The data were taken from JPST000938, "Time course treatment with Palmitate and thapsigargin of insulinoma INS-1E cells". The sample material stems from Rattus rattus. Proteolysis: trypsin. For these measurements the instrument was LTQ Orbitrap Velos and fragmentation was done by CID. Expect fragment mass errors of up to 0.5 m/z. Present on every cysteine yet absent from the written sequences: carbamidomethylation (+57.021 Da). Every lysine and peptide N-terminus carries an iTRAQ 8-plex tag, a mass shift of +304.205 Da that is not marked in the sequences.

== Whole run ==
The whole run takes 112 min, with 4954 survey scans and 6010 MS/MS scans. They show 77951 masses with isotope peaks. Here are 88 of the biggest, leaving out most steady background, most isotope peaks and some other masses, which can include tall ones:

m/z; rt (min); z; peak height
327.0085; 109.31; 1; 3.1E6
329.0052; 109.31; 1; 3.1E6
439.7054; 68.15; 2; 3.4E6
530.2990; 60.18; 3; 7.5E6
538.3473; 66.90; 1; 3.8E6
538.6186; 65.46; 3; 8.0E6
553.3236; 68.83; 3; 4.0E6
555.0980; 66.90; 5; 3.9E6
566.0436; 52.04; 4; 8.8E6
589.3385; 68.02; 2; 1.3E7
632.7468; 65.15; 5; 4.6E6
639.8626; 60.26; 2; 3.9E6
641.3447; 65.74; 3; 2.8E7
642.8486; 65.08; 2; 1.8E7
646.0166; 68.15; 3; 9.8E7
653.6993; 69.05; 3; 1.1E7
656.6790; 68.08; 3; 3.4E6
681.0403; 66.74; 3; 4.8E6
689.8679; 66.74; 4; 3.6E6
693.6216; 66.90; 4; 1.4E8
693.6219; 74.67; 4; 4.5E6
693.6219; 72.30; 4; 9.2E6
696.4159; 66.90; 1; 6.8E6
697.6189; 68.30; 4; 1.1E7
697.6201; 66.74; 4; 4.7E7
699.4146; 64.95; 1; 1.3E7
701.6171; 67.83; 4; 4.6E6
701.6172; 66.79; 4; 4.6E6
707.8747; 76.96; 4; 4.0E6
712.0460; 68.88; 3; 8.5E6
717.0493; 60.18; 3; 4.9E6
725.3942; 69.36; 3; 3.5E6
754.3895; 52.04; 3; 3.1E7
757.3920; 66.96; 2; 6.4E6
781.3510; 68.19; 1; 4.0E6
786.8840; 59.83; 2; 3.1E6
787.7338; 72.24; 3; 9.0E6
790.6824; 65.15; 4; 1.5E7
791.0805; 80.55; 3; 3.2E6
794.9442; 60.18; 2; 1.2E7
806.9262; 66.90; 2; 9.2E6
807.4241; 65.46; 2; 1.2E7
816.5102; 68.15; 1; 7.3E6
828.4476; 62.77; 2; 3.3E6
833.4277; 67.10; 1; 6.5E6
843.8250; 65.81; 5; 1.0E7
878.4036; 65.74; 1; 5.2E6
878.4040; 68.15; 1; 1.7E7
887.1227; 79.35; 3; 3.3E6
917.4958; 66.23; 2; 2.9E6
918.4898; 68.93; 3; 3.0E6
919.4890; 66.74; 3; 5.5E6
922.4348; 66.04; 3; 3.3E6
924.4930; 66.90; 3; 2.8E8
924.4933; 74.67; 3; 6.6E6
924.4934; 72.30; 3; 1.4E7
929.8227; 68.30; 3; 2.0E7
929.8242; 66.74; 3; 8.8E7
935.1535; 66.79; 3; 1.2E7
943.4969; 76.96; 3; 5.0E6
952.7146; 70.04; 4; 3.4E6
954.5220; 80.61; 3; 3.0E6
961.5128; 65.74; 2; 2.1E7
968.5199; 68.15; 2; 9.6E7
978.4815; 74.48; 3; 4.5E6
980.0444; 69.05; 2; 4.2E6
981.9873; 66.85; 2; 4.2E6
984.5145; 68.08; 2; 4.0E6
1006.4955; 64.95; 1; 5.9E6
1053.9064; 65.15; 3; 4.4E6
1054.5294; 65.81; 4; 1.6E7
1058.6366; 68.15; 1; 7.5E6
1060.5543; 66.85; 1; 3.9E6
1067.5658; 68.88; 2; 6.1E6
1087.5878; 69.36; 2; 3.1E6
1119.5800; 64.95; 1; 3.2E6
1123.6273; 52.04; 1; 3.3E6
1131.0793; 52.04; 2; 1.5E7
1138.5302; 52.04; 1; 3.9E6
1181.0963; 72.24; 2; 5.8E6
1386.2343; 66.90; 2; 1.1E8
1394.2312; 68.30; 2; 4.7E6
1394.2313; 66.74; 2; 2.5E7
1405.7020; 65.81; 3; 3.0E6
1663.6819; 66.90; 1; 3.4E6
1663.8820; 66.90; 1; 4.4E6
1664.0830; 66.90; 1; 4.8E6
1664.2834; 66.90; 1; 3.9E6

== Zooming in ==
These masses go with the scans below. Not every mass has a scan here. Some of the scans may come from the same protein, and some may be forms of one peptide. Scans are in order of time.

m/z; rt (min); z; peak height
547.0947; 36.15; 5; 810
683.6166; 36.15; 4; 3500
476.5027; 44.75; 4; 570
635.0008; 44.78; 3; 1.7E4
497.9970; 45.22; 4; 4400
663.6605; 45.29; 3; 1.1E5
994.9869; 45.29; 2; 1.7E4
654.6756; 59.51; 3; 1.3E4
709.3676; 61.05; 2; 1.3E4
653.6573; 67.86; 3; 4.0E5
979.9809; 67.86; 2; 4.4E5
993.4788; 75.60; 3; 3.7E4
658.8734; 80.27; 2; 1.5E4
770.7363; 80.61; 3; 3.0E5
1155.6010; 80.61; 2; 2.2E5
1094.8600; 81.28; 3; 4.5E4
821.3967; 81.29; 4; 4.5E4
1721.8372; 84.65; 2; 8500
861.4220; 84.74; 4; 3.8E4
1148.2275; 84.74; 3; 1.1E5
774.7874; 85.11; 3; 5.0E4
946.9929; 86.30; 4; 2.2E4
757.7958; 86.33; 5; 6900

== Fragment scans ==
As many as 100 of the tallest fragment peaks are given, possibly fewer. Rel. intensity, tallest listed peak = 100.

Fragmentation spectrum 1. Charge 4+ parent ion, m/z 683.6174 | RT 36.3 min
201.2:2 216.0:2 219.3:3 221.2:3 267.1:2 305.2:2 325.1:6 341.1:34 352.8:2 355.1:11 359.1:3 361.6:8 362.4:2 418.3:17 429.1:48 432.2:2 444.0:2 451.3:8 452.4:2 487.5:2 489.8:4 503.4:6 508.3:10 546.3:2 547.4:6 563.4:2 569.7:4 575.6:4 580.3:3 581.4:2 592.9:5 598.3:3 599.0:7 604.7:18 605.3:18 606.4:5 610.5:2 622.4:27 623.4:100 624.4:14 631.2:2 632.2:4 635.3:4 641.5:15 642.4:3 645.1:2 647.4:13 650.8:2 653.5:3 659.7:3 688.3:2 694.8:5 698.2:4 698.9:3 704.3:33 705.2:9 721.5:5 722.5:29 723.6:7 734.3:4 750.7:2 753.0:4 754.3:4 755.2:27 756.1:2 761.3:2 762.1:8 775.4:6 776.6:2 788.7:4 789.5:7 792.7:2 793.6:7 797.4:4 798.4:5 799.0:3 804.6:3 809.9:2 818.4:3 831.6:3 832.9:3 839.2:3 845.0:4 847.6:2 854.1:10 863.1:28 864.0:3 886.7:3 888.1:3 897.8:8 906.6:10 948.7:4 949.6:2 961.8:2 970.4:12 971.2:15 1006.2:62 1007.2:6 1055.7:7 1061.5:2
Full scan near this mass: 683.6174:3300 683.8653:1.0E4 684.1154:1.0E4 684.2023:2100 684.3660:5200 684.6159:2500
Top hit: IQKDDDGQSESQAVNGK (99%)
Peaks accounted for:
451.3  y1
508.3  y2
622.4  y3
721.5  y4
418.3  b1
546.3  b2
755.2  b8++
863.1  b10++
906.6  b11++
970.4  b12++
1006.2  b13++
854.1  b10-H2O++
605.3  y3-NH3 or b5++
452.4  y1 13C

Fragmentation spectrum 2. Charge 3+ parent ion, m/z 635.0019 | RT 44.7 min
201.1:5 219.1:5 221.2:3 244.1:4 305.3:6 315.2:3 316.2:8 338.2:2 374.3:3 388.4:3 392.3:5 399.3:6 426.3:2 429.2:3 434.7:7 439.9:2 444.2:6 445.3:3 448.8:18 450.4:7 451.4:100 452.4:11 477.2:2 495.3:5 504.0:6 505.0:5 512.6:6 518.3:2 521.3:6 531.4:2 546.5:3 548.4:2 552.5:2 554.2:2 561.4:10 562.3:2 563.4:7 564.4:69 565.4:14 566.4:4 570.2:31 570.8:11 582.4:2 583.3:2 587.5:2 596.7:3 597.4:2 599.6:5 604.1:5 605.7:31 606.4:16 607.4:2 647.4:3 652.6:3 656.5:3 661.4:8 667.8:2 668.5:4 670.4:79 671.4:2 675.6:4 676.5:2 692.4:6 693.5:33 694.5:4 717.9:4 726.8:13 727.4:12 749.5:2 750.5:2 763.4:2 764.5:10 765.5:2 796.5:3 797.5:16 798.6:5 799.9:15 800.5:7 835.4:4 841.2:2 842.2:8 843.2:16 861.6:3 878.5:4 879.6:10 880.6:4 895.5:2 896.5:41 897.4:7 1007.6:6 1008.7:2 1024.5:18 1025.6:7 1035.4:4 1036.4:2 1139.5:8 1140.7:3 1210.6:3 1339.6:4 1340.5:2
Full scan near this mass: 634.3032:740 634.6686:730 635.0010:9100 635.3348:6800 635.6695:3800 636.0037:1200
Top hit: SEM(+15.99)EVQDAELK (99%)
Peaks accounted for:
451.4  y1
564.4  y2
693.5  y3
764.5  y4
879.6  y5
1007.6  y6
392.3  b1
521.3  b2
668.5  b3
797.5  b4
896.5  b5
448.8  b5++
1024.5  b6
1139.5  b7
570.2  b7++
1210.6  b8
605.7  b8++
1339.6  b9
670.4  b9++
726.8  b10++
546.5  y2-H2O
675.6  y3-H2O
561.4  b7-H2O++
452.4  y1 13C
565.4  y2 13C
676.5  y3-H2O 13C
694.5  y3 13C
765.5  y4 13C
798.6  b4 13C
880.6  y5 13C
897.4  b5 13C
1008.7  y6 13C
1025.6  b6 13C
1140.7  b7 13C
1340.5  b9 13C

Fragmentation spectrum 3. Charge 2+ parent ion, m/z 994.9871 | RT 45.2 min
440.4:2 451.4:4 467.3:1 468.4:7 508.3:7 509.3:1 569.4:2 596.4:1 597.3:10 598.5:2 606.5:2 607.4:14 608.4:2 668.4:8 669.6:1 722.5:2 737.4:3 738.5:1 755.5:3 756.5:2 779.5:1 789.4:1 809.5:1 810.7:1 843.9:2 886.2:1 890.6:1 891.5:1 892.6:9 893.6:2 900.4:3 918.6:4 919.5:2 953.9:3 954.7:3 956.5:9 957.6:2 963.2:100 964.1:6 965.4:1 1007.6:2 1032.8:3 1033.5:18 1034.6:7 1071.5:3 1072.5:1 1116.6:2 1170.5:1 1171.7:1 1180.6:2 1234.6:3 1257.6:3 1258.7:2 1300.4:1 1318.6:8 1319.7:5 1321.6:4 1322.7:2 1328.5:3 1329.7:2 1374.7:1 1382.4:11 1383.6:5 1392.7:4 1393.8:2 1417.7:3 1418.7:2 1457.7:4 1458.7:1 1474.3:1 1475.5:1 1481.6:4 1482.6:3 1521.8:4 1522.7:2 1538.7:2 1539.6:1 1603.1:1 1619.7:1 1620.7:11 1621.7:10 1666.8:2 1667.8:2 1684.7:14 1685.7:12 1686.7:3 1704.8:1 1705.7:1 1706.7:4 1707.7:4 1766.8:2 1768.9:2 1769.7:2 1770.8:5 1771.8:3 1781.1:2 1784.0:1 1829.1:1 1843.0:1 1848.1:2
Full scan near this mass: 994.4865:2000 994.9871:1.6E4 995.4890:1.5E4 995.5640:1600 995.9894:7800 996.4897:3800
Top hit: YEASYDM(+15.99)SDVGK (99%)
Peaks accounted for:
451.4  y1
508.3  y2
607.4  y3
722.5  y4
809.5  y5
956.5  y6
1071.5  y7
1234.6  y8
1321.6  y9
1392.7  y10
1521.8  y11
468.4  b1
597.3  b2
668.4  b3
755.5  b4
918.6  b5
1033.5  b6
1180.6  b7
1382.4  b9
1481.6  b10
1538.7  b11
737.4  b4-H2O
900.4  b5-H2O
509.3  y2 13C
598.5  b2 13C
608.4  y3 13C
738.5  b4-H2O 13C
756.5  b4 13C
919.5  b5 13C
957.6  y6 13C
1034.6  b6 13C
1072.5  y7 13C
1322.7  y9 13C
1383.6  b9 13C
1393.8  y10 13C
1482.6  b10 13C
1522.7  y11 13C
1539.6  b11 13C

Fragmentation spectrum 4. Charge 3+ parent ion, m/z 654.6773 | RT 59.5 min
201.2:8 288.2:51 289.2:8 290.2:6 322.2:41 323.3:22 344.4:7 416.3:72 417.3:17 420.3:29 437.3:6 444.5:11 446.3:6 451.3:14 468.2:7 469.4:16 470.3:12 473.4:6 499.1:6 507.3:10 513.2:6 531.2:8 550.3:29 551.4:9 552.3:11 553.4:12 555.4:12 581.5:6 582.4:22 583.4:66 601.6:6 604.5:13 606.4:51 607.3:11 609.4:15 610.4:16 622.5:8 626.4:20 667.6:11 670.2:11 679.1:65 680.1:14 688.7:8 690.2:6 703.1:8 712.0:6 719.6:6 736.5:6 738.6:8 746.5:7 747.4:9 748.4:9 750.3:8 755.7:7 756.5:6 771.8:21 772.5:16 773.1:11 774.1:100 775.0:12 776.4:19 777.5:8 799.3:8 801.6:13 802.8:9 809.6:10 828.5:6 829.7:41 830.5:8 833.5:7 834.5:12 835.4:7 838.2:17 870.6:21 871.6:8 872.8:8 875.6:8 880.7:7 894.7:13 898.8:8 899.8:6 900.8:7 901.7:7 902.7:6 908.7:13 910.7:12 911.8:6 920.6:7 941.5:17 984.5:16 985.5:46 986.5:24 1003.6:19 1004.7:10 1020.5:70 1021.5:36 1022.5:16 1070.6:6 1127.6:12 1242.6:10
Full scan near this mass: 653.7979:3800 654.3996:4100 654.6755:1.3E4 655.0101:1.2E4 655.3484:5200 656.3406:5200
Top hit: DADIGVAEAERDAGIR (99%)
Peaks accounted for:
288.2  y2
416.3  y4
531.2  y5
344.4  y6++
444.5  y8++
622.5  y12++
679.1  y13++
736.5  y14++
771.8  y15++
420.3  b1
606.4  b3
719.6  b4
776.4  b5
875.6  b6
774.1  b12++
809.6  b13++
838.2  b14++
894.7  b15++
1070.6  y10-NH3
473.4  b2-H2O
748.4  a5
417.3  y4 13C
607.3  b3 13C
777.5  b5 13C

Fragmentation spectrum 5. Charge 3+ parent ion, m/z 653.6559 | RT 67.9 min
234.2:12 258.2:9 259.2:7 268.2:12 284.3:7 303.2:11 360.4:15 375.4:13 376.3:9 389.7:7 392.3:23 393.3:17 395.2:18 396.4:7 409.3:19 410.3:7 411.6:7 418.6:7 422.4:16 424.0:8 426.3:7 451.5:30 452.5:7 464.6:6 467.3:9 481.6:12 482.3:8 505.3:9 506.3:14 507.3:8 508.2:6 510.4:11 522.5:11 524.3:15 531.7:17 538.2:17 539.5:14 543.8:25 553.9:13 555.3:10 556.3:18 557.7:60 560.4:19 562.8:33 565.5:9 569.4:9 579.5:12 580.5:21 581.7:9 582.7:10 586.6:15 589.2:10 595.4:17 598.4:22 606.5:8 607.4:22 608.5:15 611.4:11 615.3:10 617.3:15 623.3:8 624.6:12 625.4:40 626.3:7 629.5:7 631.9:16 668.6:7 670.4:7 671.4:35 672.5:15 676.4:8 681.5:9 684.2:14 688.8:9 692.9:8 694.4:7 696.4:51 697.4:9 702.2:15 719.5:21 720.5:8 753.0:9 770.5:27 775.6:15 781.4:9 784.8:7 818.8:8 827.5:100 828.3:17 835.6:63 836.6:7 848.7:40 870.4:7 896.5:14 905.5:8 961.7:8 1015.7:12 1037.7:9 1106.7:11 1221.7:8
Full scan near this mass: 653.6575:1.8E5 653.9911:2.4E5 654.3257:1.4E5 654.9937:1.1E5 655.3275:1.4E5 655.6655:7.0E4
Top hit: SPACDPTVGVDFFSR (99%)
Peaks accounted for:
409.3  y3
556.3  y4
671.4  y5
770.5  y6
827.5  y7
562.8  y10++
392.3  b1
560.4  b3
835.6  b5
595.4  b9++
1221.7  y11-H2O
557.7  b8-H2O++
410.3  y3 13C
672.5  y5 13C
828.3  y7 13C
836.6  b5 13C

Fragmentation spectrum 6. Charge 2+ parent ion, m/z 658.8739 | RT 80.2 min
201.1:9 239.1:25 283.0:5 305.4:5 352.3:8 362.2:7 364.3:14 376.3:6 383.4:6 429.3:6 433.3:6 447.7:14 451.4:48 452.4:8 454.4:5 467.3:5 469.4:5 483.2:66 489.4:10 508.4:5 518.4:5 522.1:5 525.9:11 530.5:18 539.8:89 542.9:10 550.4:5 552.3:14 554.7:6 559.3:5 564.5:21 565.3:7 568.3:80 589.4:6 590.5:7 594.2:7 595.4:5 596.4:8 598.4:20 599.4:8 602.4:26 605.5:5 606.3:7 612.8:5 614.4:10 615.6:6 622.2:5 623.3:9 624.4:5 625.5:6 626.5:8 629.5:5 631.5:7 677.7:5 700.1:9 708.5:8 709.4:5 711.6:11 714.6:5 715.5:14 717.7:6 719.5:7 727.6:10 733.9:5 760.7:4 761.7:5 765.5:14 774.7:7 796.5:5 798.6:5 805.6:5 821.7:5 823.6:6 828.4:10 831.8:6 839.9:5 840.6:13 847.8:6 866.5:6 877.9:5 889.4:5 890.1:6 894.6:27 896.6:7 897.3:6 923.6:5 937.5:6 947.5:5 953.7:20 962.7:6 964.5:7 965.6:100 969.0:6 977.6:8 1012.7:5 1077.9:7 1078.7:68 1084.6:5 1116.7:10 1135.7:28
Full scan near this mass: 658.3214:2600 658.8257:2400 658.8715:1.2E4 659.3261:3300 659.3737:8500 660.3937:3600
Top hit: ALLYEAIGY (99%)
Peaks accounted for:
239.1  y2
352.3  y3
552.3  y5
715.5  y6
828.4  y7
376.3  b1
489.4  b2
602.4  b3
765.5  b4
894.6  b5
965.6  b6
1078.7  b7
1135.7  b8
923.6  y8-H2O
947.5  b6-H2O
866.5  a5

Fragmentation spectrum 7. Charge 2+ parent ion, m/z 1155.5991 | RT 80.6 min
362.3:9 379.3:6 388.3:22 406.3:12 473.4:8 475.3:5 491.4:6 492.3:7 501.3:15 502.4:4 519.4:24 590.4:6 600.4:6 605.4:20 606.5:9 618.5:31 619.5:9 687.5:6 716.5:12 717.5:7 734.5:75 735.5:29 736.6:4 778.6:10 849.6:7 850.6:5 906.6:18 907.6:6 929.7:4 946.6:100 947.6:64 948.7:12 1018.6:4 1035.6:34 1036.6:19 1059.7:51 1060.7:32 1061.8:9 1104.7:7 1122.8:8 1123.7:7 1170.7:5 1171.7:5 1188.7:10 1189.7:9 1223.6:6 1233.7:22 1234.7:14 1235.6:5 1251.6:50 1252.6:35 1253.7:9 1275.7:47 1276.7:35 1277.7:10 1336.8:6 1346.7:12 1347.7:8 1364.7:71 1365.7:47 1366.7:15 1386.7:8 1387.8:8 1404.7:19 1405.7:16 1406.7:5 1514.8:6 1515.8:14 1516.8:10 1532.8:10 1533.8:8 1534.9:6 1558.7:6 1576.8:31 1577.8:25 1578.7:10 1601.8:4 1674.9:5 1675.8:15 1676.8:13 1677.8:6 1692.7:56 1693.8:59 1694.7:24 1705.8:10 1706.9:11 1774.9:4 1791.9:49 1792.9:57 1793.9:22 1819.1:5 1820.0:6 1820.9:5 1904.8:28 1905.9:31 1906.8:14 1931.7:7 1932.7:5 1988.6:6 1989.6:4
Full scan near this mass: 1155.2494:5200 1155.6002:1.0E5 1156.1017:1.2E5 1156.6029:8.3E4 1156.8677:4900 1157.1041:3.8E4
Top hit: TIVCQESELPDELLFGR (99%)
Peaks accounted for:
379.3  y3
492.3  y4
605.4  y5
734.5  y6
849.6  y7
946.6  y8
1059.7  y9
1188.7  y10
1275.7  y11
1404.7  y12
1532.8  y13
1692.7  y14
1791.9  y15
1904.8  y16
406.3  b1
519.4  b2
618.5  b3
778.6  b4
906.6  b5
1035.6  b6
1122.8  b7
1251.6  b8
1364.7  b9
1576.8  b11
1705.8  b12
1819.1  b13
362.3  y3-NH3
475.3  y4-NH3
716.5  y6-H2O
1170.7  y10-H2O
1386.7  y12-H2O
1387.8  y12-NH3
1514.8  y13-H2O
1515.8  y13-NH3
1674.9  y14-H2O
1675.8  y14-NH3
1774.9  y15-NH3
501.3  b2-H2O
600.4  b3-H2O
1018.6  b6-NH3
1104.7  b7-H2O
1233.7  b8-H2O
1346.7  b9-H2O
1558.7  b11-H2O
491.4  a2
590.4  a3
1223.6  a8
1336.8  a9
502.4  b2-H2O 13C
606.5  y5 13C
619.5  b3 13C
735.5  y6 13C
907.6  b5 13C
947.6  y8 13C
1036.6  b6 13C
1060.7  y9 13C
1123.7  b7 13C
1189.7  y10 13C
1252.6  b8 13C
1276.7  y11 13C
1365.7  b9 13C
1405.7  y12 13C
1516.8  y13-NH3 13C
1533.8  y13 13C
1577.8  b11 13C
1676.8  y14-NH3 13C
1693.8  y14 13C
1706.9  b12 13C
1792.9  y15 13C
1820.0  b13 13C
1905.9  y16 13C

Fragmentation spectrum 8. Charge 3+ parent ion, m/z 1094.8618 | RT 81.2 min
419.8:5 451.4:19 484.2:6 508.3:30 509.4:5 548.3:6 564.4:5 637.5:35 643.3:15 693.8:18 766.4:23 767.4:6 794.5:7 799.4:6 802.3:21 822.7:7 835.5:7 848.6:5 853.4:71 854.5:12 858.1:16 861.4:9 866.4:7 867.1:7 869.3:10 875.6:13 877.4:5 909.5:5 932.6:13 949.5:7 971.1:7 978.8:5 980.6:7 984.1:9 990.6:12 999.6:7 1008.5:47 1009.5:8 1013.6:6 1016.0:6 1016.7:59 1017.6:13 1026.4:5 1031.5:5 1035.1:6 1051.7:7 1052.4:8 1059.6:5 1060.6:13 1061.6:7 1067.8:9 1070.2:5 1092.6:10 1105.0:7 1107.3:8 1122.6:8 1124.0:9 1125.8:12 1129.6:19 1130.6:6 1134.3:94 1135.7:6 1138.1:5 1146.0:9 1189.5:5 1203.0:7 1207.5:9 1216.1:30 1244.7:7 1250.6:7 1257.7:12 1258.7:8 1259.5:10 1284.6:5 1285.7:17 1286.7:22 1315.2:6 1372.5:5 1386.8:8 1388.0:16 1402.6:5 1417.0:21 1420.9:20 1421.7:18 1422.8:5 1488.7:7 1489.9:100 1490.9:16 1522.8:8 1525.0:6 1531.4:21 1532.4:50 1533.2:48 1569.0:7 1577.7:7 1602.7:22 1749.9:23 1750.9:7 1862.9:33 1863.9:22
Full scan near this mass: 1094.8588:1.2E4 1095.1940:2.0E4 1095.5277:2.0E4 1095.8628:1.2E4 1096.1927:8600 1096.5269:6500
Top hit: NENCSVNYTTDFIYQLYSEEGK (99%)
Peaks accounted for:
451.4  y1
508.3  y2
637.5  y3
766.4  y4
853.4  y5
1016.7  y6
1129.6  y7
1257.7  y8
1420.9  y9
1138.1  y16++
548.3  b2
909.5  b5
1008.5  b6
1122.6  b7
1285.7  b8
643.3  b8++
1386.8  b9
693.8  b9++
1602.7  b11
802.3  b11++
1749.9  b12
875.6  b12++
1862.9  b13
1013.6  b14++
1134.3  b16++
1259.5  b18++
1388.0  b20++
1417.0  b21++
835.5  y5-H2O
866.4  b12-H2O++
980.6  a6
990.6  y14-H2O++ or b6-H2O
509.4  y2 13C
767.4  y4 13C
854.5  y5 13C
1009.5  b6 13C
1017.6  y6 13C
1130.6  y7 13C
1258.7  y8 13C
1421.7  y9 13C
1750.9  b12 13C
1863.9  b13 13C

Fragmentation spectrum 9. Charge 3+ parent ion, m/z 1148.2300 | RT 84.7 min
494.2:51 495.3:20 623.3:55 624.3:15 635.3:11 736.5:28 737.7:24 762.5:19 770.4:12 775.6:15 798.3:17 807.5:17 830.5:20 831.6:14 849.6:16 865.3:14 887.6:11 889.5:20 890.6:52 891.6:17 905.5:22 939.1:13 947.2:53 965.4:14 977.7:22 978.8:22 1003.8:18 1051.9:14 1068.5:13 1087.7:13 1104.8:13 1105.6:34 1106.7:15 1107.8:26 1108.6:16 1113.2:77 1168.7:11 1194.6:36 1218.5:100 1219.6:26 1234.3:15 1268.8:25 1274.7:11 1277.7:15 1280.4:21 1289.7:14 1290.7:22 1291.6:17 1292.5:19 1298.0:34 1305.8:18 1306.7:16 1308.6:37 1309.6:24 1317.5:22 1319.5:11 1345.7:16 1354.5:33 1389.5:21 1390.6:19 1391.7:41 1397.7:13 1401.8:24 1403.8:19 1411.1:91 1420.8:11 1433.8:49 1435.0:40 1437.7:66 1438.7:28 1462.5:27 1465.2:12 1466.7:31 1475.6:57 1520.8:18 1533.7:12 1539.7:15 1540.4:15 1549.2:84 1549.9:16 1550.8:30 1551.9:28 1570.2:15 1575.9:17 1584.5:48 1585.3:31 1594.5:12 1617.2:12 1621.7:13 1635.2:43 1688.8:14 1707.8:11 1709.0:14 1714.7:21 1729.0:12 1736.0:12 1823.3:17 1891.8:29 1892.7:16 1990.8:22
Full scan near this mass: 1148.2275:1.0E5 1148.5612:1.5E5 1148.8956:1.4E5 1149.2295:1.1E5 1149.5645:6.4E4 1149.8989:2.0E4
Top hit: SQELQSQLSQCNNALENSEELLEFATR (99%)
Peaks accounted for:
494.2  y4
623.3  y5
736.5  y6
849.6  y7
1194.6  y10
1308.6  y11
1437.7  y12
1550.8  y13
1621.7  y14
1736.0  y15
1113.2  y19++
1397.7  y24++
1462.5  y25++
762.5  b4
890.6  b5
1105.6  b7
1305.8  b9
1433.8  b10
1707.8  b12
947.2  b14++
1003.8  b15++
1168.7  b18++
1298.0  b20++
1354.5  b21++
1411.1  b22++
1475.6  b23++
1549.2  b24++
1584.5  b25++
1635.2  b26++
1290.7  y11-H2O
1401.8  b22-H2O++
1539.7  b24-H2O++
495.3  y4 13C
624.3  y5 13C
891.6  b5 13C
1106.7  b7 13C
1291.6  y11-H2O 13C
1306.7  b9 13C
1309.6  y11 13C
1435.0  b10 13C
1438.7  y12 13C
1551.9  y13 13C

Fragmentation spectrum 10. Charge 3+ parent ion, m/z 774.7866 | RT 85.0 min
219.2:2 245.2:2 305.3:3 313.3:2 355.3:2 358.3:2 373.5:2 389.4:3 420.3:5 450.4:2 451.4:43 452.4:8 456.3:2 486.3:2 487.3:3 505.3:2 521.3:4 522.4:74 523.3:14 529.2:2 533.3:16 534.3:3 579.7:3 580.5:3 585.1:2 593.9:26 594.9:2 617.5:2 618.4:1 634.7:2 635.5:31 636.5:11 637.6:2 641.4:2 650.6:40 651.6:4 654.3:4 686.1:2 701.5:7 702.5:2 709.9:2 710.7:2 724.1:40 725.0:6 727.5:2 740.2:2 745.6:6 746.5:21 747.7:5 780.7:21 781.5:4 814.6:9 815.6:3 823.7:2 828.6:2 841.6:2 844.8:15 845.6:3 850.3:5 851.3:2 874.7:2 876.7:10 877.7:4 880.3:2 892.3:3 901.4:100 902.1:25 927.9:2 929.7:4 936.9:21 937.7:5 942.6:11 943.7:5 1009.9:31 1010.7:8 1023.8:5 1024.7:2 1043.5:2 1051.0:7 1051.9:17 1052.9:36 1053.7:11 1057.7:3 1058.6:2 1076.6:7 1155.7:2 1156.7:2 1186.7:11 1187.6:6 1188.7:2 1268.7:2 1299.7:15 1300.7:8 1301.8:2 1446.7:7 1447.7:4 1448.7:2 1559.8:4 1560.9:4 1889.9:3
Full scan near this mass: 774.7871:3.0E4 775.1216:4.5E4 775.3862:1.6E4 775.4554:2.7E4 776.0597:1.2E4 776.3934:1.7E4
Top hit: DLPALQDELFLQLAK (99%)
Peaks accounted for:
451.4  y1
522.4  y2
635.5  y3
876.7  y5
1023.8  y6
420.3  b1
533.3  b2
701.5  b4
814.6  b5
942.6  b6
1057.7  b7
1186.7  b8
593.9  b8++
1299.7  b9
650.6  b9++
1446.7  b10
724.1  b10++
1559.8  b11
780.7  b11++
844.8  b12++
901.4  b13++
936.9  b14++
617.5  y3-H2O
745.6  y4-H2O
746.5  y4-NH3 or y10-NH3++
452.4  y1 13C
523.3  y2 13C
534.3  b2 13C
636.5  y3 13C
702.5  b4 13C
815.6  b5 13C
877.7  y5 13C
943.7  b6 13C
1024.7  y6 13C
1058.6  b7 13C
1187.6  b8 13C
1300.7  b9 13C
1447.7  b10 13C
1560.9  b11 13C

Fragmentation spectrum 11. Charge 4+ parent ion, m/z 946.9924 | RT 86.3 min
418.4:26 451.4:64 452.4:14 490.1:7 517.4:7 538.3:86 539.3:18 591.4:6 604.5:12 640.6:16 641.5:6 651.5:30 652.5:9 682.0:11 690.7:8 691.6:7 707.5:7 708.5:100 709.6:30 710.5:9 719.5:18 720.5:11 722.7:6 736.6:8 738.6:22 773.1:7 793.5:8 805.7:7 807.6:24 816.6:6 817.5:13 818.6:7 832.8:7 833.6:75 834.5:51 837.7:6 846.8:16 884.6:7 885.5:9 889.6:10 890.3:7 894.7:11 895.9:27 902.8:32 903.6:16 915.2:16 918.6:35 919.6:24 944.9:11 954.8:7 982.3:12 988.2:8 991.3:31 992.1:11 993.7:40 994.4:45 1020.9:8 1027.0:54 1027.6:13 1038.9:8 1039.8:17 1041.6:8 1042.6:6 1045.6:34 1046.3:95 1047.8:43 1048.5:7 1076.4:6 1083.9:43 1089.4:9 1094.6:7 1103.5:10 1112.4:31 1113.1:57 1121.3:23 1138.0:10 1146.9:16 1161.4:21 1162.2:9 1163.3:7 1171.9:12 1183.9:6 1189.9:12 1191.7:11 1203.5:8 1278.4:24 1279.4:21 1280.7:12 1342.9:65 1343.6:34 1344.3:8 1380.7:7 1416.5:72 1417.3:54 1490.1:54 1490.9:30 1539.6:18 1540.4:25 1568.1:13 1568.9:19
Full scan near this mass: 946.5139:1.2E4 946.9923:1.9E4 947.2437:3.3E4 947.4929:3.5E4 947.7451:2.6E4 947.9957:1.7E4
Top hit: IVEM(+15.99)GDENATLDGTDVLFTGREFFVGLSK (99%)
Peaks accounted for:
451.4  y1
538.3  y2
651.5  y3
708.5  y4
807.6  y5
954.8  y6
722.7  y10++
773.1  y11++
846.8  y12++
707.5  y16+++
1089.4  y17++
1146.9  y18++
1203.5  y19++
418.4  b1
517.4  b2
793.5  b4
1094.6  b7
1380.7  b10
991.3  b16++
1047.8  b17++
1121.3  b18++
1171.9  b19++
1278.4  b21++
1342.9  b22++
1416.5  b23++
1490.1  b24++
1539.6  b25++
1568.1  b26++
1112.4  b18-H2O++
452.4  y1 13C
539.3  y2 13C
652.5  y3 13C
709.6  y4 13C

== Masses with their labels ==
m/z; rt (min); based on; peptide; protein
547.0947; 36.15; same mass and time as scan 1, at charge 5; IQKDDDGQSESQAVNGK; Chga
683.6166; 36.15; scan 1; IQKDDDGQSESQAVNGK; Chga
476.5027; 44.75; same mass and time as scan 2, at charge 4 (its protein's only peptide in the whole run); SEM(+15.99)EVQDAELK; Pa2g4 (rests on one peptide)
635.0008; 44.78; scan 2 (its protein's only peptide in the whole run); SEM(+15.99)EVQDAELK; Pa2g4 (rests on one peptide)
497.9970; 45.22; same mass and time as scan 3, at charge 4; YEASYDM(+15.99)SDVGK; Pfkp
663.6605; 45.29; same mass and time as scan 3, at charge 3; YEASYDM(+15.99)SDVGK; Pfkp
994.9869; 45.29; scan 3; YEASYDM(+15.99)SDVGK; Pfkp
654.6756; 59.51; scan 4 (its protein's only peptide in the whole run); DADIGVAEAERDAGIR; Flot2 (rests on one peptide)
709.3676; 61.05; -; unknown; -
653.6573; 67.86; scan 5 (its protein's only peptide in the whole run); SPACDPTVGVDFFSR; Rab39a (rests on one peptide)
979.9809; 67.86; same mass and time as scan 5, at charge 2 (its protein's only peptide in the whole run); SPACDPTVGVDFFSR; Rab39a (rests on one peptide)
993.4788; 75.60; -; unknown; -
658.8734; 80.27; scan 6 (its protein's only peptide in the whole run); ALLYEAIGY; Vps13a (rests on one peptide)
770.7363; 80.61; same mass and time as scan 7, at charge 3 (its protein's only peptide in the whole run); TIVCQESELPDELLFGR; Lancl2 (rests on one peptide)
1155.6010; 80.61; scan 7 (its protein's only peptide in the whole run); TIVCQESELPDELLFGR; Lancl2 (rests on one peptide)
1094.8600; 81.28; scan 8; NENCSVNYTTDFIYQLYSEEGK; Pfkp
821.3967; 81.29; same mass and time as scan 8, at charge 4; NENCSVNYTTDFIYQLYSEEGK; Pfkp
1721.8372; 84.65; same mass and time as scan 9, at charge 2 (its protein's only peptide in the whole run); SQELQSQLSQCNNALENSEELLEFATR; Fsd1l (rests on one peptide)
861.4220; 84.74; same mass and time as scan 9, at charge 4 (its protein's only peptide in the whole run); SQELQSQLSQCNNALENSEELLEFATR; Fsd1l (rests on one peptide)
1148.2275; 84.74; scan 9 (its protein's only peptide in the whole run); SQELQSQLSQCNNALENSEELLEFATR; Fsd1l (rests on one peptide)
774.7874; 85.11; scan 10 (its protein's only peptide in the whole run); DLPALQDELFLQLAK; Plekhh3 (rests on one peptide)
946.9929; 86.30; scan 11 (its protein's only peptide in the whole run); IVEM(+15.99)GDENATLDGTDVLFTGREFFVGLSK; Ddah2 (rests on one peptide)
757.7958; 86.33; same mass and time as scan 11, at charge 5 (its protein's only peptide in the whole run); IVEM(+15.99)GDENATLDGTDVLFTGREFFVGLSK; Ddah2 (rests on one peptide)

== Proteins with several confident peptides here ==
- Scans 3 and 8: 2 peptides of ATP-dependent 6-phosphofructokinase, platelet type (Pfkp, P47860, Rattus norvegicus). These scans cover residues 638-659 and 764-775 of its 788 residues.